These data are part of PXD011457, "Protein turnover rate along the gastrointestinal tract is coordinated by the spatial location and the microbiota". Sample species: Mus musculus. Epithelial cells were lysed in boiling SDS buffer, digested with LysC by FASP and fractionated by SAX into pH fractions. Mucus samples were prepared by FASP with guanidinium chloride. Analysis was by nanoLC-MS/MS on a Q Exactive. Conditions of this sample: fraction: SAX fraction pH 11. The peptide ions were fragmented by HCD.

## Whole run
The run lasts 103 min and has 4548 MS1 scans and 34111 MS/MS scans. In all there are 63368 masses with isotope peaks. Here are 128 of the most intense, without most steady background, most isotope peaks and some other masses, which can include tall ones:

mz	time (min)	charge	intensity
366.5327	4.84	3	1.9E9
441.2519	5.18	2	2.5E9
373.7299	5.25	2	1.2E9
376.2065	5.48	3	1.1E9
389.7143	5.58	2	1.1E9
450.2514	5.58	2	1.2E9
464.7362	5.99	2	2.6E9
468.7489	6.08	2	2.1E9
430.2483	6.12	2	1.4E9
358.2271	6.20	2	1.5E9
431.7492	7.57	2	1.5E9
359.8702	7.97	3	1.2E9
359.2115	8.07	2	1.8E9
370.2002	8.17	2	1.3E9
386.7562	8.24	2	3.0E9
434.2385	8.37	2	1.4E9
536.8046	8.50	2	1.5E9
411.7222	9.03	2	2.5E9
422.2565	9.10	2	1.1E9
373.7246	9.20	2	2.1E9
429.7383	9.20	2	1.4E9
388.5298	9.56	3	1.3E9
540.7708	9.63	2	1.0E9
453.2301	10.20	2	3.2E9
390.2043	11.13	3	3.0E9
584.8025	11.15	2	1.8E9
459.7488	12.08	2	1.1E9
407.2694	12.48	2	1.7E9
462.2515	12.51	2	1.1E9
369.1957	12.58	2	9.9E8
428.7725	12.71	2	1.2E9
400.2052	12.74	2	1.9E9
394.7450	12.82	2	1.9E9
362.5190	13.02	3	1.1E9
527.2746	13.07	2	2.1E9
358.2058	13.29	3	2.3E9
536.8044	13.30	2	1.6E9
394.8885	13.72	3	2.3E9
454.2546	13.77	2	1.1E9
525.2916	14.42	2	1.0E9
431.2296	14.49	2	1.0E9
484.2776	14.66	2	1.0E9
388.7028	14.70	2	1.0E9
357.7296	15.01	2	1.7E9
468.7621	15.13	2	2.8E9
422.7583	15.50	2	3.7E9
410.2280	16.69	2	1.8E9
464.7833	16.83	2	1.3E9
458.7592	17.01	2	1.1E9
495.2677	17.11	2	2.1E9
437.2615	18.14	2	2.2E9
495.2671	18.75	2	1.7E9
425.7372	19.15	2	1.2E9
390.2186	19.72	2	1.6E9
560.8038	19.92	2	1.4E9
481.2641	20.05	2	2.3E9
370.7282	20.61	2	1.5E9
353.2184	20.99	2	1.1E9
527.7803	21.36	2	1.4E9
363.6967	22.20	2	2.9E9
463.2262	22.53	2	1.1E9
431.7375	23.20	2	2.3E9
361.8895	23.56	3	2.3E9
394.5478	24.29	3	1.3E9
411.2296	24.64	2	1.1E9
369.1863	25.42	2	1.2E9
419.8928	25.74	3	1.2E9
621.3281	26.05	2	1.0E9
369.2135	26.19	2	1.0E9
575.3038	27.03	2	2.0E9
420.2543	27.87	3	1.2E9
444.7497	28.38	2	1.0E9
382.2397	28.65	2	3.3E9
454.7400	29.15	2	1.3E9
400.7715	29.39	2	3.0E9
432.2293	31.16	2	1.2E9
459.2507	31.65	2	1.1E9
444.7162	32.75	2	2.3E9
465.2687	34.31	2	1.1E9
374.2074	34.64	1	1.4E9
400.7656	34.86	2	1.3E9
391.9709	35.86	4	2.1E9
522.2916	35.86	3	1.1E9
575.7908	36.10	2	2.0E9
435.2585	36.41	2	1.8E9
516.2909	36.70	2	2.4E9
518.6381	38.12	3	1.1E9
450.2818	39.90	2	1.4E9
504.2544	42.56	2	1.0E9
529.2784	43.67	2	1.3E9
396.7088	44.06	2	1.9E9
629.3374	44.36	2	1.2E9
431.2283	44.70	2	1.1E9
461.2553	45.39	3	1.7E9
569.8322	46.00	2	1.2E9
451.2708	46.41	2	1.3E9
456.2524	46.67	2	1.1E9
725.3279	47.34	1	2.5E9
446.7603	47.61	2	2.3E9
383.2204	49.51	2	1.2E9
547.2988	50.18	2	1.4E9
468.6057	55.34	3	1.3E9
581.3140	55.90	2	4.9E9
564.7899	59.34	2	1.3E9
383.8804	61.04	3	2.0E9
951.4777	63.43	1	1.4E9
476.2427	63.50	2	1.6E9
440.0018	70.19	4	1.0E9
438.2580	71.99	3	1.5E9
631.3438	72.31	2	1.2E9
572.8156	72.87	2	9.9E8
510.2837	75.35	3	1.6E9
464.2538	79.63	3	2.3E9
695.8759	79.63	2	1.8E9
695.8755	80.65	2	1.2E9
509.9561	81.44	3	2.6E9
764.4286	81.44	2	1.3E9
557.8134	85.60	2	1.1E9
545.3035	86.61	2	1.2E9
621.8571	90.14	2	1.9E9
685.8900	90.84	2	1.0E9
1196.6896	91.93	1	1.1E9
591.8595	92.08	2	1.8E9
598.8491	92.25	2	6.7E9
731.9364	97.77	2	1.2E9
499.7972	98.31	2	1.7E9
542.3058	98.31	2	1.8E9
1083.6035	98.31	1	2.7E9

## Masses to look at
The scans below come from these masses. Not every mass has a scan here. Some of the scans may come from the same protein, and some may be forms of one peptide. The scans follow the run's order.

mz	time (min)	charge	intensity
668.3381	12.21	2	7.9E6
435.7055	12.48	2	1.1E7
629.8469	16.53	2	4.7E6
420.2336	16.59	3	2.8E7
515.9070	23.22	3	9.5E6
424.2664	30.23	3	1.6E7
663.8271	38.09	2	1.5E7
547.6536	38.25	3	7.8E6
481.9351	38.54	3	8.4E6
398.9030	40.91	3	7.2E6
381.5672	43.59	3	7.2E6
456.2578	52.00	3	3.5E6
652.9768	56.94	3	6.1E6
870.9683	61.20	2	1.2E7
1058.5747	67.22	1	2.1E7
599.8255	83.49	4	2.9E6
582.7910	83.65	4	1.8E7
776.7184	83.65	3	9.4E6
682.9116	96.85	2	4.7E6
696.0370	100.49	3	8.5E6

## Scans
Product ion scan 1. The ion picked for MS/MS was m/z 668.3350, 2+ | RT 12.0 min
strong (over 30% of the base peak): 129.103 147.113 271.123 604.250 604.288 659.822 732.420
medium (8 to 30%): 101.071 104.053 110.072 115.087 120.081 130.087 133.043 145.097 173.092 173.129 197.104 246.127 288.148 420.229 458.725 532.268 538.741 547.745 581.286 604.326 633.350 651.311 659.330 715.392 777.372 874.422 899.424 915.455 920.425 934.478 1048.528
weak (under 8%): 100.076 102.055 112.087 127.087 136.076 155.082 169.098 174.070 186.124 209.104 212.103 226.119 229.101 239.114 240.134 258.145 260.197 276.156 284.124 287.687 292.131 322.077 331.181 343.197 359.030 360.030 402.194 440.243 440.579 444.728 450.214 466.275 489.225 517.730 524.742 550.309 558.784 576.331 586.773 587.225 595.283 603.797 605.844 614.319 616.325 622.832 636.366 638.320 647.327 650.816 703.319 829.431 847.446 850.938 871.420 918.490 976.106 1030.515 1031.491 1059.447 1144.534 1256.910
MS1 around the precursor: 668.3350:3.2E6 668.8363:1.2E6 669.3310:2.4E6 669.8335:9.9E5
Top hit: MRNSDVGRC(cam)LK, secure, 99%
Peaks accounted for: 147.113 (y1); 260.197 (y2); 420.229 (y3); 576.331 (y4); 633.350 (y5); 732.420 (y6); 847.446 (y7); 934.478 (y8); 1048.528 (y9); 288.148 (b2); 402.194 (b3); 489.225 (b4); 604.250 (b5); 703.319 (b6); 458.725 (b8^2+); 538.741 (b9^2+); 595.283 (b10^2+); 129.103 (y1-H2O); 130.087 (y1-NH3); 616.325 (y5-NH3); 715.392 (y6-NH3); 829.431 (y7-H2O); 1030.515 (y9-H2O); 1031.491 (y9-NH3); 271.123 (b2-NH3); 587.225 (b5-NH3); 899.424 (b8-NH3); 450.214 (b8-NH3^2+); 1059.447 (b9-NH3); 586.773 (b10-NH3^2+); 659.330 (p-H2O^2+); 659.822 (p-NH3^2+); 104.053 (imm. M); 112.087 (imm. R-NH3); 133.043 (imm. C(cam))

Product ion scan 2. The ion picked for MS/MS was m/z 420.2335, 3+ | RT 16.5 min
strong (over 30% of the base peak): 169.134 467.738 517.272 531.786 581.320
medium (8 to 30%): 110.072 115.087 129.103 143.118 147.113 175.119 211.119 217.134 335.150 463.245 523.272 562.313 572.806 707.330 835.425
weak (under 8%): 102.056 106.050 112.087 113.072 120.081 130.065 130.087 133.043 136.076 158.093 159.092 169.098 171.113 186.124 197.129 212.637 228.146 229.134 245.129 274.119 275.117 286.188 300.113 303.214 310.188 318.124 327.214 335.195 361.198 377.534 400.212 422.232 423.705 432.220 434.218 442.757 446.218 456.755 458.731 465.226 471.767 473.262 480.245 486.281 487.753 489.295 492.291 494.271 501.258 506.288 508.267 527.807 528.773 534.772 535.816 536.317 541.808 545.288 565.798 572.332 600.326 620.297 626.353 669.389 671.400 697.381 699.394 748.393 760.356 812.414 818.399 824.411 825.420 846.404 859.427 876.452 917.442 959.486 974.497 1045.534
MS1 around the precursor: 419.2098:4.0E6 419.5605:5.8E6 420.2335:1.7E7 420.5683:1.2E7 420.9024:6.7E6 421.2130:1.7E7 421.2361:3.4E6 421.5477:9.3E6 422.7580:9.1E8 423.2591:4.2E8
Top hit: PVARSWVC(cam)RK, secure, 99%
Peaks accounted for: 147.113 (y1); 303.214 (y2); 463.245 (y3); 562.313 (y4); 748.393 (y5); 835.425 (y6); 531.786 (y8^2+); 581.320 (y9^2+); 197.129 (b2); 212.637 (b4^2+); 697.381 (b6); 129.103 (y1-H2O); 130.087 (y1-NH3); 286.188 (y2-NH3); 446.218 (y3-NH3); 545.288 (y4-NH3); 818.399 (y6-NH3); 974.497 (y7-NH3); 487.753 (y7-NH3^2+); 1045.534 (y8-NH3); 523.272 (y8-NH3^2+); 572.806 (y9-NH3^2+); 494.271 (b5-NH3); 169.134 (a2); 327.214 (int. VAR); 501.258 (int. ARSW); 112.087 (imm. R-NH3); 133.043 (imm. C(cam)); 159.092 (imm. W)

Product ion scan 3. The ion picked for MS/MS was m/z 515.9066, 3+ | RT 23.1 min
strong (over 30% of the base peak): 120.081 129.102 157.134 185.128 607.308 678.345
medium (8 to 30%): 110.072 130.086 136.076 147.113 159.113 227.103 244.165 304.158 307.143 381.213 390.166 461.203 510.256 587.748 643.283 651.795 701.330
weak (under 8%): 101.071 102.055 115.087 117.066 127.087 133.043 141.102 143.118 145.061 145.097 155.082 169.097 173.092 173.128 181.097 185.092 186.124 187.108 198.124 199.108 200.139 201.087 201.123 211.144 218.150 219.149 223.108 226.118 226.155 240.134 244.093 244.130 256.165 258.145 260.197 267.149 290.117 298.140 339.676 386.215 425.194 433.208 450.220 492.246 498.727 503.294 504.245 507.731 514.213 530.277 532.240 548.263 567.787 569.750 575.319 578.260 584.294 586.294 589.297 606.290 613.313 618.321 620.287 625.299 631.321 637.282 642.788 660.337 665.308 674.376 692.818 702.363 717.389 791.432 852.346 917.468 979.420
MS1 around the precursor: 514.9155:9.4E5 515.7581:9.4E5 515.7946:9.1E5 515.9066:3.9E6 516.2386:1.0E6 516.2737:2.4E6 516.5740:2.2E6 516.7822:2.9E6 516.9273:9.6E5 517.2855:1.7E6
Top hit: GSVFFRNC(cam)RDC(cam)K, secure, 99%
Peaks accounted for: 147.113 (y1); 307.143 (y2); 852.346 (y6); 651.795 (y9^2+); 701.330 (y10^2+); 145.061 (b2); 244.130 (b3); 620.287 (b10^2+); 129.102 (y1-H2O); 130.086 (y1-NH3); 290.117 (y2-NH3); 569.750 (y8-NH3^2+); 642.788 (y9-H2O^2+); 643.283 (y9-NH3^2+); 692.818 (y10-NH3^2+); 226.118 (b3-H2O); 117.066 (a2); 120.081 (imm. F); 133.043 (imm. C(cam))
Likely co-fragmented peptide: RMIETAQVDERAK, charge 3, m/z 516.27; its peaks: 218.150 (y2); 503.294 (y4); 530.277 (b4); 618.321 (y5); 631.321 (b5); 702.363 (b6); 717.389 (y6)

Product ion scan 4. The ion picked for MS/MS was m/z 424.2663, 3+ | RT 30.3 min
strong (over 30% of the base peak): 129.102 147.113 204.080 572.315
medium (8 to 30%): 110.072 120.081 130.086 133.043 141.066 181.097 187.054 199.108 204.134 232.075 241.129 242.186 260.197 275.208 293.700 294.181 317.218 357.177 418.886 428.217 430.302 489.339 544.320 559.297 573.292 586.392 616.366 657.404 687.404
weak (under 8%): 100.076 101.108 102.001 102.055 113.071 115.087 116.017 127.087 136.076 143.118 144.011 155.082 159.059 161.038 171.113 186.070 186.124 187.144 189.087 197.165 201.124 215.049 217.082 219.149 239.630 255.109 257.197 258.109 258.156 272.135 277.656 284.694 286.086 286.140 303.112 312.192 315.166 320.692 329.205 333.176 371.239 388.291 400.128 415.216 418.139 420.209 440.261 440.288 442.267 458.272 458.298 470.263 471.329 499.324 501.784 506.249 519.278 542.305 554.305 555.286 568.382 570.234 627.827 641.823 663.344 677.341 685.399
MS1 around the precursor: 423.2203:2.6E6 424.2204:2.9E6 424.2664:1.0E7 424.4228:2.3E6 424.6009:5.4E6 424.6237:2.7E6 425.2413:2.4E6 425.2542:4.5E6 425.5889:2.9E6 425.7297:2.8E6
Top hit: TRISNIPTIKK, secure, 99%
Peaks accounted for: 147.113 (y1); 275.208 (y2); 388.291 (y3); 489.339 (y4); 586.392 (y5); 293.700 (y5^2+); 258.156 (b2); 371.239 (b3); 186.124 (b3^2+); 458.272 (b4); 572.315 (b5); 685.399 (b6); 129.102 (y1-H2O); 130.086 (y1-NH3); 257.197 (y2-H2O); 471.329 (y4-H2O); 568.382 (y5-H2O); 284.694 (y5-H2O^2+); 442.267 (y8-NH3^2+); 241.129 (b2-NH3); 440.261 (b4-H2O); 554.305 (b5-H2O); 555.286 (b5-NH3); 277.656 (b5-H2O^2+); 544.320 (a5); 657.404 (a6); 294.181 (int. IPT-H2O); 312.192 (int. IPT); 315.166 (int. ISN); 440.288 (int. PTIK); 101.108 (imm. K)
Likely co-fragmented peptide: C(cam)AADLGLK, charge 2, m/z 424.22; its peaks: 232.075 (b2); 260.197 (y2); 303.112 (b3); 317.218 (y3); 418.139 (b4); 430.302 (y4); 616.366 (y6); 687.404 (y7)

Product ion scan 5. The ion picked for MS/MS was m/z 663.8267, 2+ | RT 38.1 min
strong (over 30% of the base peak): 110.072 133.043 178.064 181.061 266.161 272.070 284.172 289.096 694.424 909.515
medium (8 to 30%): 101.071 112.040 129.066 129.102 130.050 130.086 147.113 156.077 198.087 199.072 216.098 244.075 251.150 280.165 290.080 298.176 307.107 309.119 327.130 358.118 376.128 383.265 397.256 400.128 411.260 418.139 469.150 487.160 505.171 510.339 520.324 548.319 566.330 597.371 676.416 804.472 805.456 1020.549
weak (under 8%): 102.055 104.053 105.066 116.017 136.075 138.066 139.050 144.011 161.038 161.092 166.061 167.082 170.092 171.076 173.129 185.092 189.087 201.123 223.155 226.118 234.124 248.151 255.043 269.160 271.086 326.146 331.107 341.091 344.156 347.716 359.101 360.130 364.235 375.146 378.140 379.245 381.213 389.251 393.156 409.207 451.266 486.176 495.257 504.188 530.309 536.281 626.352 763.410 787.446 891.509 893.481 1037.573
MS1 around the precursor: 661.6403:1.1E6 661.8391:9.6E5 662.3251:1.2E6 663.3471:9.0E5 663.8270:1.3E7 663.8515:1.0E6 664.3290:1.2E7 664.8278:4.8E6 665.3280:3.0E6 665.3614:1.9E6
Top hit: (ac)-SC(cam)QSQPSLLHK, secure, 99%
Peaks accounted for: 147.113 (y1); 284.172 (y2); 397.256 (y3); 510.339 (y4); 597.371 (y5); 694.424 (y6); 347.716 (y6^2+); 909.515 (y8); 1037.573 (y9); 130.050 (b1); 290.080 (b2); 418.139 (b3); 505.171 (b4); 129.102 (y1-H2O); 130.086 (y1-NH3); 266.161 (y2-H2O); 379.245 (y3-H2O); 676.416 (y6-H2O); 804.472 (y7-H2O); 805.456 (y7-NH3); 891.509 (y8-H2O); 1020.549 (y9-NH3); 272.070 (b2-H2O); 400.128 (b3-H2O); 487.160 (b4-H2O); 102.055 (a1); 167.082 (int. PS-H2O); 173.129 (int. SL-CO); 185.092 (int. PS); 198.087 (int. QS-H2O); 201.123 (int. SL); 216.098 (int. QS); 223.155 (int. LH-CO); 226.118 (int. QP); 251.150 (int. LH); 280.165 (int. PSL-H2O); 289.096 (int. C(cam)Q); 298.176 (int. PSL); 326.146 (int. QSQ-H2O); 344.156 (int. QSQ); 358.118 (int. C(cam)QS-H2O); 364.235 (int. LLH); 376.128 (int. C(cam)QS); 411.260 (int. PSLL); 451.266 (int. SLLH); 504.188 (int. C(cam)QSQ); 548.319 (int. PSLLH); 101.071 (imm. Q); 110.072 (imm. H); 133.043 (imm. C(cam))

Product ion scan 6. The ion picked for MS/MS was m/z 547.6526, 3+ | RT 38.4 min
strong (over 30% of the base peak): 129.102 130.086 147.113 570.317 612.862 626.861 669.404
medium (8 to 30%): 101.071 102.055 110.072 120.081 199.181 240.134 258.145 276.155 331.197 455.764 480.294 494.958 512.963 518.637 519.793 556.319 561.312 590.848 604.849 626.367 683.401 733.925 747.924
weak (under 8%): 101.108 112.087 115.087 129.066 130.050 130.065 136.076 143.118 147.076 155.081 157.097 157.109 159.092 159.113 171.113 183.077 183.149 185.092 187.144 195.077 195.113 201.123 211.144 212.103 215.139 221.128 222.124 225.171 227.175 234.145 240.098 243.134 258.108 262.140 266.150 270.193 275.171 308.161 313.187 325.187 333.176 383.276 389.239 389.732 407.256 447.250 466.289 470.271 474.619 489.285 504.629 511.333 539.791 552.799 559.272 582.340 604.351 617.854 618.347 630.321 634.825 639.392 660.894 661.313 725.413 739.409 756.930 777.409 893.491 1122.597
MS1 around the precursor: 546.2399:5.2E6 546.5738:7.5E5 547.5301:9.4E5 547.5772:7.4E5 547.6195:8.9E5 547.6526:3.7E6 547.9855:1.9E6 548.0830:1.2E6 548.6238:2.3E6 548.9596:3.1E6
Top hit: RLLQQRDQTILEK, secure, 99%
Peaks accounted for: 147.113 (y1); 276.155 (y2); 389.239 (y3); 270.193 (b2); 383.276 (b3); 511.333 (b4); 639.392 (b5); 455.764 (b7^2+); 519.793 (b8^2+); 570.317 (b9^2+); 626.861 (b10^2+); 683.401 (b11^2+); 747.924 (b12^2+); 129.102 (y1-H2O); 130.086 (y1-NH3); 258.145 (y2-H2O); 733.925 (y12-H2O^2+); 893.491 (b7-NH3); 447.250 (b7-NH3^2+); 1122.597 (b9-NH3); 561.312 (b9-H2O^2+); 617.854 (b10-H2O^2+); 618.347 (b10-NH3^2+); 739.409 (b12-NH3^2+); 101.071 (imm. Q); 101.108 (imm. K); 102.055 (imm. E); 112.087 (imm. R-NH3)

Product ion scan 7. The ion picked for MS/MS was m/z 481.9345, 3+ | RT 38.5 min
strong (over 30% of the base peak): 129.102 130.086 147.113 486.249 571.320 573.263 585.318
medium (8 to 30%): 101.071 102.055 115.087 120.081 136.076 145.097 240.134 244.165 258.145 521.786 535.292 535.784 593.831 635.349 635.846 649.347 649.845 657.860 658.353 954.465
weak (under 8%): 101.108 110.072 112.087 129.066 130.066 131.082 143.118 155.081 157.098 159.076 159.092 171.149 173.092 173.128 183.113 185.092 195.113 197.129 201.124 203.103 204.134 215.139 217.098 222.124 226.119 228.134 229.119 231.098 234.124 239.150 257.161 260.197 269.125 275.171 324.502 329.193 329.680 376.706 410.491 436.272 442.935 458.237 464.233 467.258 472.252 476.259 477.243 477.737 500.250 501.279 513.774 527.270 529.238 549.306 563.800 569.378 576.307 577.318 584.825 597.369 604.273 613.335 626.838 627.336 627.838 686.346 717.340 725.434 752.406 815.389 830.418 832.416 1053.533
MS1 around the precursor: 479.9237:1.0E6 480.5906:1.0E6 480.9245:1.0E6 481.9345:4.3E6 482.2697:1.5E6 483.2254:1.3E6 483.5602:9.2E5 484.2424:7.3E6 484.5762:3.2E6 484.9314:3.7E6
Top hit: TAREDLERVVQK, secure, 99%
Peaks accounted for: 147.113 (y1); 275.171 (y2); 436.272 (y7^2+); 173.092 (b2); 329.193 (b3); 458.237 (b4); 573.263 (b5); 686.346 (b6); 815.389 (b7); 486.249 (b8^2+); 535.784 (b9^2+); 585.318 (b10^2+); 649.347 (b11^2+); 129.102 (y1-H2O); 130.086 (y1-NH3); 257.161 (y2-H2O); 258.145 (y2-NH3); 549.306 (y9-H2O^2+); 627.838 (y10-NH3^2+); 155.081 (b2-H2O); 954.465 (b8-NH3); 477.243 (b8-H2O^2+); 477.737 (b8-NH3^2+); 1053.533 (b9-NH3); 527.270 (b9-NH3^2+); 576.307 (b10-H2O^2+); 145.097 (a2); 658.353 (a6); 476.259 (p-NH3^3+); 101.071 (imm. Q); 101.108 (imm. K); 102.055 (imm. E); 112.087 (imm. R-NH3); 649.845 (b11^2+ iso1)

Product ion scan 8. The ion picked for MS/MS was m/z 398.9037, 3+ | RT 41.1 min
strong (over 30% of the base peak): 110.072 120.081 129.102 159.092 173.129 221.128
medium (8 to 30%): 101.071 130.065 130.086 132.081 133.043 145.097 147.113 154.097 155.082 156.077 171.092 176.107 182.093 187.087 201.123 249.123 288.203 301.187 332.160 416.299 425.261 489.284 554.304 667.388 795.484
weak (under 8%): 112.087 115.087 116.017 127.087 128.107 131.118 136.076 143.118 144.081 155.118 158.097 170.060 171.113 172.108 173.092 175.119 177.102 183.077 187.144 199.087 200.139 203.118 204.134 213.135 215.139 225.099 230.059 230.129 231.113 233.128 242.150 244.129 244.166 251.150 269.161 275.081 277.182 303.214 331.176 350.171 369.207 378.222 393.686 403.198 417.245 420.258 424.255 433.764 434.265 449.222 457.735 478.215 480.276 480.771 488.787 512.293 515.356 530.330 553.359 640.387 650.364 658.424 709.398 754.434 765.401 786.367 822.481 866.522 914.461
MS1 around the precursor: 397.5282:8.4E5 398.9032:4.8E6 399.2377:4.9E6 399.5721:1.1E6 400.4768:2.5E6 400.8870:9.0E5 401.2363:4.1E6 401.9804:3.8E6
Top hit: SLQAKLERLH, secure, 99%
Peaks accounted for: 156.077 (y1); 269.161 (y2); 425.261 (y3); 213.135 (y3^2+); 554.304 (y4); 667.388 (y5); 795.484 (y6); 866.522 (y7); 433.764 (y7^2+); 201.123 (b2); 251.150 (y2-H2O); 650.364 (y5-NH3); 488.787 (y8-H2O^2+); 489.284 (y8-NH3^2+); 173.129 (a2); 301.187 (a3); 101.071 (imm. Q); 110.072 (imm. H); 112.087 (imm. R-NH3)

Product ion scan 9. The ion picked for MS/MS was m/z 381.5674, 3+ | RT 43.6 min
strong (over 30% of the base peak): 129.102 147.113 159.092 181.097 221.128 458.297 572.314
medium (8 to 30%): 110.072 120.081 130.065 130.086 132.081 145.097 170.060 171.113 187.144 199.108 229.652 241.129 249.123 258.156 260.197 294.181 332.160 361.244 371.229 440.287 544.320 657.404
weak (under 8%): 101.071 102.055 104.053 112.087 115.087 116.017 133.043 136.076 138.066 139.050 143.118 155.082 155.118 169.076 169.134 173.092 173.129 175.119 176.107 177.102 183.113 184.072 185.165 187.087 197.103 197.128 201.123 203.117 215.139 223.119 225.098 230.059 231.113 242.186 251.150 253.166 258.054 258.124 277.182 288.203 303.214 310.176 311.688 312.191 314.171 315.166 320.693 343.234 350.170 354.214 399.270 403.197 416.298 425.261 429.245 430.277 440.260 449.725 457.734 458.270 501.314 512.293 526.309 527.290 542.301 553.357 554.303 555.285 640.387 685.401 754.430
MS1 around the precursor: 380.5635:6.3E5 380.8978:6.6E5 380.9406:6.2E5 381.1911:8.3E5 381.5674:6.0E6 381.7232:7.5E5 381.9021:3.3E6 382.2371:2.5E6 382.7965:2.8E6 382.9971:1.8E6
Relative to scan 4, this peptide measures about 128.10 Da lighter. Recurring here: scan 4's b2, b4, b5, b6 and y1. Shifted by that mass, divided by the ion's charge: scan 4's y3 to 260.197 (y2 here), y4 to 361.244 (y3 here), y5 to 458.297 (y4 here), y5^2+ to 229.652 (y4^2+ here).
Top hit: TRISNIPTIK, secure, 99%
Peaks accounted for: 147.113 (y1); 260.197 (y2); 361.244 (y3); 458.297 (y4); 229.652 (y4^2+); 258.156 (b2); 458.270 (b4); 572.314 (b5); 685.401 (b6); 129.102 (y1-H2O); 130.086 (y1-NH3); 242.186 (y2-H2O); 343.234 (y3-H2O); 440.287 (y4-H2O); 241.129 (b2-NH3); 354.214 (b3-NH3); 440.260 (b4-H2O); 221.128 (b4-NH3^2+); 554.303 (b5-H2O); 555.285 (b5-NH3); 430.277 (a4); 544.320 (a5); 657.404 (a6); 294.181 (int. IPT-H2O); 312.191 (int. IPT); 315.166 (int. ISN); 112.087 (imm. R-NH3)
Likely co-fragmented peptide: TFTAWC(cam)NSHLRK, charge 4, m/z 380.94; its peaks: 249.123 (b2); 303.214 (y2); 350.170 (b3); 416.298 (y3); 553.357 (y4); 640.387 (y5); 754.430 (y6)

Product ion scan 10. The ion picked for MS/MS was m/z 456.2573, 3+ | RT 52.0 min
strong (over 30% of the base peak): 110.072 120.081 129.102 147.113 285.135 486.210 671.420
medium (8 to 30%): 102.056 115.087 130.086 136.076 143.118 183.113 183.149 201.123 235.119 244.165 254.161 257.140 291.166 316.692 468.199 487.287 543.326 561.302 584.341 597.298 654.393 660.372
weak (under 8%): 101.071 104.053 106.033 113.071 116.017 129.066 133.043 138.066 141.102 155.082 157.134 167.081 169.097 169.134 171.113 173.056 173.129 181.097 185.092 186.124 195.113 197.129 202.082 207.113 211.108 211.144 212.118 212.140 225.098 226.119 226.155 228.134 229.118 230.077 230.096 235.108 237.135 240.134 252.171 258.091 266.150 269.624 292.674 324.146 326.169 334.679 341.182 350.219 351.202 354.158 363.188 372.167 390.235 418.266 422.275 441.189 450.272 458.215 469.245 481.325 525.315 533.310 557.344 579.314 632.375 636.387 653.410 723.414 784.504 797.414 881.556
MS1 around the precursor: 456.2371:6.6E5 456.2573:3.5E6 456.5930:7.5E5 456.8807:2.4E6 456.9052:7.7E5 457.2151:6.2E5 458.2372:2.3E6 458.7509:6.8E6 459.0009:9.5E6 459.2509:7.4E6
Top hit: HFSNPIPRLGTK, secure, 99%
Peaks accounted for: 147.113 (y1); 418.266 (y4); 671.420 (y6); 784.504 (y7); 881.556 (y8); 285.135 (b2); 372.167 (b3); 486.210 (b4); 129.102 (y1-H2O); 130.086 (y1-NH3); 201.123 (y4-NH3^2+); 557.344 (y5-NH3); 653.410 (y6-H2O); 654.393 (y6-NH3); 533.310 (y10-NH3^2+); 354.158 (b3-H2O); 468.199 (b4-H2O); 257.140 (a2); 458.215 (a4); 143.118 (int. LG-CO); 171.113 (int. LG); 183.149 (int. PI-CO); 202.082 (int. SN); 207.113 (int. FS-CO); 211.144 (int. PI); 235.108 (int. FS); 254.161 (int. PR); 525.315 (int. PRLGT); 110.072 (imm. H); 120.081 (imm. F)

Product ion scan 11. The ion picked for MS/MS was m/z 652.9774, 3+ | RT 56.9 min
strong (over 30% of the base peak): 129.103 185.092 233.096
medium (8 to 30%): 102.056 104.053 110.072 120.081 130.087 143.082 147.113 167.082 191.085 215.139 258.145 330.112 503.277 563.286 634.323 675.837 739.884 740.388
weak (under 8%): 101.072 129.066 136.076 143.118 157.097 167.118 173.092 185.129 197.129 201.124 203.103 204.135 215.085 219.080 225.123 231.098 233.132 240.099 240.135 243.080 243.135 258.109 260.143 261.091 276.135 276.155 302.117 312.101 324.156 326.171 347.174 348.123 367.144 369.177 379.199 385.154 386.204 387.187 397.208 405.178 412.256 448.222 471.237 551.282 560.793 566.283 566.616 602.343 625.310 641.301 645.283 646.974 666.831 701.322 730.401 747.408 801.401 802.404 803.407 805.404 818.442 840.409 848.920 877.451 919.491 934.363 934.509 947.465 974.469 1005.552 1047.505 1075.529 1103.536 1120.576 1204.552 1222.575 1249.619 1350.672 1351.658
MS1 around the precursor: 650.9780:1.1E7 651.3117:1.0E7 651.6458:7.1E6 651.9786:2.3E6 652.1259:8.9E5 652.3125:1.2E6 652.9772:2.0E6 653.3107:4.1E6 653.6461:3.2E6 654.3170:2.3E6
Top hit: EMSMKTEDAQRVFQEK, secure, 99%
Peaks accounted for: 147.113 (y1); 276.155 (y2); 551.282 (y4); 934.509 (y7); 1005.552 (y8); 503.277 (y8^2+); 1120.576 (y9); 560.793 (y9^2+); 1249.619 (y10); 625.310 (y10^2+); 1350.672 (y11); 675.837 (y11^2+); 739.884 (y12^2+); 805.404 (y13^2+); 848.920 (y14^2+); 566.283 (y14^3+); 261.091 (b2); 348.123 (b3); 129.103 (y1-H2O); 130.087 (y1-NH3); 258.145 (y2-H2O); 386.204 (y3-H2O); 387.187 (y3-NH3); 666.831 (y11-H2O^2+); 840.409 (y14-NH3^2+); 243.080 (b2-H2O); 330.112 (b3-H2O); 934.363 (b8-H2O); 645.283 (b11-H2O^2+); 102.056 (a1); 233.096 (a2); 646.974 (p-H2O^3+); 191.085 (int. MS-CO); 203.103 (int. TE-CO); 219.080 (int. MS); 231.098 (int. TE); 240.099 (int. QE-H2O); 258.109 (int. QE); 260.143 (int. MK); 276.135 (int. FQ); 347.174 (int. SMK); 405.178 (int. FQE); 448.222 (int. SMKT); 101.072 (imm. Q); 104.053 (imm. M); 120.081 (imm. F); 566.616 (y14^3+ iso1); 740.388 (y12^2+ iso1)

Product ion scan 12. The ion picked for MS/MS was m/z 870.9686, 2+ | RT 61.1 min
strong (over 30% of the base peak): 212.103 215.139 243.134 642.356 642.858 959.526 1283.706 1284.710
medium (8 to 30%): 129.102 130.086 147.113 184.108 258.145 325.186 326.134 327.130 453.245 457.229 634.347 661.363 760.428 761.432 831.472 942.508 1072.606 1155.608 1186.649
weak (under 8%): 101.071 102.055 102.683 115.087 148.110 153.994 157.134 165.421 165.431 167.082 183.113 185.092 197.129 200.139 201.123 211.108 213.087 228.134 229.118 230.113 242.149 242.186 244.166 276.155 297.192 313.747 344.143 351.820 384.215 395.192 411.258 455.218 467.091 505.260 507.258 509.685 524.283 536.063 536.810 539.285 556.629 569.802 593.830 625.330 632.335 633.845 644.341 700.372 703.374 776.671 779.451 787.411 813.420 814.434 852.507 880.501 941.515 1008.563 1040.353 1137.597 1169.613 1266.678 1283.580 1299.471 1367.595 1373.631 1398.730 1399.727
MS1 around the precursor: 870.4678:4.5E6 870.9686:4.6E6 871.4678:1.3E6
Top hit: not identified

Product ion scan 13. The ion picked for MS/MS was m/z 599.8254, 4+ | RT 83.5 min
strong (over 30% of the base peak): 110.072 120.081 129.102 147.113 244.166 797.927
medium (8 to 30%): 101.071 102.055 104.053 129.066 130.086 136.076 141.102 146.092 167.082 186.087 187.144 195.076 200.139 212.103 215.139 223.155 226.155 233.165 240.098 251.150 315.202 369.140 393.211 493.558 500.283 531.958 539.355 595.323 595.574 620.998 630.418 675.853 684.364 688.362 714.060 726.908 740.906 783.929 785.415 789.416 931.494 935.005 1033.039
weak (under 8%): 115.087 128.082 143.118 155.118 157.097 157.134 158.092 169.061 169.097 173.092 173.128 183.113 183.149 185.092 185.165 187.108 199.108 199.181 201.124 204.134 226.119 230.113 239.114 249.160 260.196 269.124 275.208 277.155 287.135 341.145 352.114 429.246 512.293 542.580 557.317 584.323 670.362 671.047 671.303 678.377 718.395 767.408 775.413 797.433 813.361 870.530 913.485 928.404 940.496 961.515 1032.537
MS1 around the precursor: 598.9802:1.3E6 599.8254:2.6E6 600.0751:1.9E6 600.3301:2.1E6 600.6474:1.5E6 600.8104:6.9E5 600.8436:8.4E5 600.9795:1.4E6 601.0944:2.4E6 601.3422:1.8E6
Top hit: QQELFRQAIRNINPSTANAPK, secure, 99%
Peaks accounted for: 147.113 (y1); 244.166 (y2); 315.202 (y3); 429.246 (y4); 500.283 (y5); 688.362 (y7); 785.415 (y8); 393.211 (y8^2+); 584.323 (y16^3+); 671.047 (y18^3+); 714.060 (y19^3+); 129.102 (y1-H2O); 130.086 (y1-NH3); 226.155 (y2-H2O); 767.408 (y8-H2O); 789.416 (y15-NH3^2+); 239.114 (b2-H2O); 240.098 (b2-NH3); 369.140 (b3-NH3); 684.364 (b11-NH3^2+); 740.906 (b12-NH3^2+); 797.433 (b13-H2O^2+); 940.496 (b16-NH3^2+); 1032.537 (b18-H2O^2+); 1033.039 (b18-NH3^2+); 101.071 (a1); 595.323 (p-H2O^4+); 595.574 (p-NH3^4+); 141.102 (int. AP-CO); 157.097 (int. PS-CO); 158.092 (int. AN-CO); 167.082 (int. PS-H2O); 169.097 (int. AP); 173.092 (int. TA); 185.092 (int. PS); 186.087 (int. AN); 212.103 (int. NP); 269.124 (int. TAN-H2O); 287.135 (int. TAN); 102.055 (imm. E); 120.081 (imm. F)

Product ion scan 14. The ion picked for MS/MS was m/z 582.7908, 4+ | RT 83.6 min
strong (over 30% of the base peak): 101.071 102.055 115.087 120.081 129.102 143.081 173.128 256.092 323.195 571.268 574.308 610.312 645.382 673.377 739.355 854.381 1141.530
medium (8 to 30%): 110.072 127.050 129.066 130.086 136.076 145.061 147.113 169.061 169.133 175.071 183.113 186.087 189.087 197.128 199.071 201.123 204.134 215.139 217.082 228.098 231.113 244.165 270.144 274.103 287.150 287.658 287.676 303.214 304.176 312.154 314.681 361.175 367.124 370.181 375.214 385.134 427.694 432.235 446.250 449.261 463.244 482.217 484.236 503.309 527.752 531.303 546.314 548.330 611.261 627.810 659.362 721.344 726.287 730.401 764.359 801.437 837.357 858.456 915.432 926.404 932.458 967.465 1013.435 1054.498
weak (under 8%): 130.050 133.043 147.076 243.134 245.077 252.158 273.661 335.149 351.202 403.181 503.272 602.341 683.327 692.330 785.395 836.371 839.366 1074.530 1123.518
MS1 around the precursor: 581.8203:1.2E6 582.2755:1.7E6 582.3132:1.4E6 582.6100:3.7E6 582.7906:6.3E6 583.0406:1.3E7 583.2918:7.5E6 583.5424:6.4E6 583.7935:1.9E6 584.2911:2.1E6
Top hit: AAFRQVQGSEISSIDEFC(cam)RK, secure, 99%
Peaks accounted for: 147.113 (y1); 303.214 (y2); 463.244 (y3); 610.312 (y4); 739.355 (y5); 370.181 (y5^2+); 854.381 (y6); 427.694 (y6^2+); 967.465 (y7); 484.236 (y7^2+); 1054.498 (y8); 527.752 (y8^2+); 1141.530 (y9); 571.268 (y9^2+); 627.810 (y10^2+); 692.330 (y11^2+); 764.359 (y13^2+); 143.081 (b2); 446.250 (b4); 574.308 (b5); 287.658 (b5^2+); 673.377 (b6); 801.437 (b7); 858.456 (b8); 1074.530 (b10); 129.102 (y1-H2O); 130.086 (y1-NH3); 721.344 (y5-H2O); 361.175 (y5-H2O^2+); 836.371 (y6-H2O); 837.357 (y6-NH3); 1123.518 (y9-H2O); 683.327 (y11-H2O^2+); 115.087 (a2); 546.314 (a5); 645.382 (a6); 127.050 (int. GS-H2O); 145.061 (int. GS); 147.076 (int. SS-CO); 173.128 (int. IS-CO); 175.071 (int. SS); 183.113 (int. IS-H2O); 186.087 (int. QG); 189.087 (int. SE-CO); 199.071 (int. SE-H2O); 201.123 (int. IS); 215.139 (int. EI-CO); 217.082 (int. SE); 243.134 (int. EI); 245.077 (int. DE); 256.092 (int. GSE-H2O); 274.103 (int. GSE); 304.176 (int. FR); 375.214 (int. AFR); 403.181 (int. SSID); 432.235 (int. FRQ); 503.272 (int. AFRQ); 531.303 (int. FRQV); 101.071 (imm. Q); 102.055 (imm. E); 120.081 (imm. F); 133.043 (imm. C(cam))

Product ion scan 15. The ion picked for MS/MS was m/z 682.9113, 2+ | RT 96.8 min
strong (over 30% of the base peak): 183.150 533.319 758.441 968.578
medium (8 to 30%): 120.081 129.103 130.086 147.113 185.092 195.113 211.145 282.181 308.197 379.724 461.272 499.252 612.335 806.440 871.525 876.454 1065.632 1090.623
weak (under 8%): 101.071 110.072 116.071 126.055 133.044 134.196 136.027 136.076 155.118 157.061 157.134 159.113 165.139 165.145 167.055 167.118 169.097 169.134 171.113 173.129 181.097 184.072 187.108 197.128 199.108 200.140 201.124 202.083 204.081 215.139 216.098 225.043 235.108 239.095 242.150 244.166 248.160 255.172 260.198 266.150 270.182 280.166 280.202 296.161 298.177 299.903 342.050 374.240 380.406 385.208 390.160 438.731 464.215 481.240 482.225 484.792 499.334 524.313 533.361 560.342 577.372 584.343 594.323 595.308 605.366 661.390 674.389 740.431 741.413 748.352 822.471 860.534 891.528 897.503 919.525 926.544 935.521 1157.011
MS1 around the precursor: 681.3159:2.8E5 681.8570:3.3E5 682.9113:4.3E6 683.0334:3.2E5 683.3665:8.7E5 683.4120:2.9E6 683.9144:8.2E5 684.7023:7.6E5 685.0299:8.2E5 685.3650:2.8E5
Top hit: VSLPPIPTVSNIK, secure, 99%
Peaks accounted for: 147.113 (y1); 260.198 (y2); 374.240 (y3); 461.272 (y4); 560.342 (y5); 661.390 (y6); 758.441 (y7); 379.724 (y7^2+); 871.525 (y8); 968.578 (y9); 484.792 (y9^2+); 1065.632 (y10); 533.319 (y10^2+); 187.108 (b2); 129.103 (y1-H2O); 130.086 (y1-NH3); 740.431 (y7-H2O); 741.413 (y7-NH3); 524.313 (y10-H2O^2+); 169.097 (b2-H2O); 282.181 (b3-H2O); 159.113 (a2); 167.118 (int. PP-CO); 171.113 (int. PT-CO); 173.129 (int. SL-CO); 181.097 (int. PT-H2O); 183.150 (int. LP-CO); 184.072 (int. SN-H2O); 195.113 (int. PP); 199.108 (int. PT); 201.124 (int. SL); 202.083 (int. SN); 211.145 (int. LP); 280.166 (int. SLP-H2O); 298.177 (int. SLP); 308.197 (int. LPP); 385.208 (int. PTVS); 499.252 (int. PTVSN); 605.366 (int. PPIPTV); 612.335 (int. PTVSNI)

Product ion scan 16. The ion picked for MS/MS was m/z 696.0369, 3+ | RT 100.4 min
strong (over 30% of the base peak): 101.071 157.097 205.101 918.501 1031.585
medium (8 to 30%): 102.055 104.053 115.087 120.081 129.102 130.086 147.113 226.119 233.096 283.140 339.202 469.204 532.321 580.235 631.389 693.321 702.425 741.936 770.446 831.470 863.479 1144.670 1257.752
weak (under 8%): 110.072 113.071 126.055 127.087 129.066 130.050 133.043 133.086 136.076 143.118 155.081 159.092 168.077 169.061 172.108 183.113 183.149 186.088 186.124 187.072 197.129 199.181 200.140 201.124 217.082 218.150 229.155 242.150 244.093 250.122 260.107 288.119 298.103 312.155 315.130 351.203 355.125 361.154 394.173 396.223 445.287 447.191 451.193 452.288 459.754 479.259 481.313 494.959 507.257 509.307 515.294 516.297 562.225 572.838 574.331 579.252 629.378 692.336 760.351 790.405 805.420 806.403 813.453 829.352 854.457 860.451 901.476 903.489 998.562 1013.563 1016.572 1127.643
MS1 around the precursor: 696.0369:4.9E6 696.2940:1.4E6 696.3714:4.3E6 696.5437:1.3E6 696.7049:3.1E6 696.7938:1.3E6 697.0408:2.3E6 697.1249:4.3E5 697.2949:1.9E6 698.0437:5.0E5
Top hit: TMQGEGPQLLLSEAVSRAAK, secure, 99%
Peaks accounted for: 147.113 (y1); 218.150 (y2); 445.287 (y4); 532.321 (y5); 631.389 (y6); 702.425 (y7); 831.470 (y8); 918.501 (y9); 459.754 (y9^2+); 1031.585 (y10); 516.297 (y10^2+); 1144.670 (y11); 572.838 (y11^2+); 1257.752 (y12); 629.378 (y12^2+); 741.936 (y14^2+); 770.446 (y15^2+); 863.479 (y17^2+); 233.096 (b2); 361.154 (b3); 829.352 (b8); 129.102 (y1-H2O); 130.086 (y1-NH3); 200.140 (y2-H2O); 201.124 (y2-NH3); 515.294 (y5-NH3); 813.453 (y8-H2O); 901.476 (y9-NH3); 1127.643 (y11-NH3); 205.101 (a2); 127.087 (int. GP-CO); 155.081 (int. GP); 169.061 (int. GE-H2O); 186.088 (int. QG); 187.072 (int. GE); 217.082 (int. SE); 226.119 (int. PQ); 242.150 (int. QL); 244.093 (int. GEG); 260.107 (int. MQ); 283.140 (int. GPQ); 288.119 (int. SEA); 315.130 (int. QGE); 339.202 (int. PQL); 396.223 (int. GPQL); 452.288 (int. PQLL); 101.071 (imm. Q); 102.055 (imm. E); 104.053 (imm. M)

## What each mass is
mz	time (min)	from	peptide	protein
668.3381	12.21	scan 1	MRNSDVGRC(cam)LK	Sult6b2
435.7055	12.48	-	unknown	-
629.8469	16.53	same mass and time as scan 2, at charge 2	PVARSWVC(cam)RK	Rps9
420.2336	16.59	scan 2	PVARSWVC(cam)RK	Rps9
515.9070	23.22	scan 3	GSVFFRNC(cam)RDC(cam)K	Rp2
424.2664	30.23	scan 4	TRISNIPTIKK	Gsta4
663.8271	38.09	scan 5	(ac)-SC(cam)QSQPSLLHK	Sult6b2
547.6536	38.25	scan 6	RLLQQRDQTILEK	Fam76b
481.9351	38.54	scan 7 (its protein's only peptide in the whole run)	TAREDLERVVQK	Chm (rests on one peptide)
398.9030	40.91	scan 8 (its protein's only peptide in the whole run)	SLQAKLERLH	Nup155 (rests on one peptide)
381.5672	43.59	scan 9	TRISNIPTIK	Gsta4
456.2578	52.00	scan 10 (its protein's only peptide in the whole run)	HFSNPIPRLGTK	Decr2 (rests on one peptide)
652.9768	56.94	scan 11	EMSMKTEDAQRVFQEK	Rp2
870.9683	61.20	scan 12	unknown	-
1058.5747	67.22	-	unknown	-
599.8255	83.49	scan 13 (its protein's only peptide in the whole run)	QQELFRQAIRNINPSTANAPK	Yap1 (rests on one peptide)
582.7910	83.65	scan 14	AAFRQVQGSEISSIDEFC(cam)RK	Vps28
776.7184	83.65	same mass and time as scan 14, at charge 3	AAFRQVQGSEISSIDEFC(cam)RK	Vps28
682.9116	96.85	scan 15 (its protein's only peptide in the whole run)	VSLPPIPTVSNIK	Ubap1 (rests on one peptide)
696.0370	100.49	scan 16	TMQGEGPQLLLSEAVSRAAK	Bag6

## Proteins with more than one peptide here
- Scans 1 and 5: 2 peptides of Sulfotransferase (Sult6b2, B7ZWN4). These scans cover residues 2-12 and 272-282 of its 290 residues.
- Scans 3 and 11: 2 peptides of Protein XRP2 (Rp2, Q9EPK2). These scans cover residues 95-106 and 266-281 of its 347 residues.
- Scans 4 and 9: 2 peptides of Glutathione S-transferase A4 (Gsta4, P24472). These scans cover residues 186-196 of its 222 residues.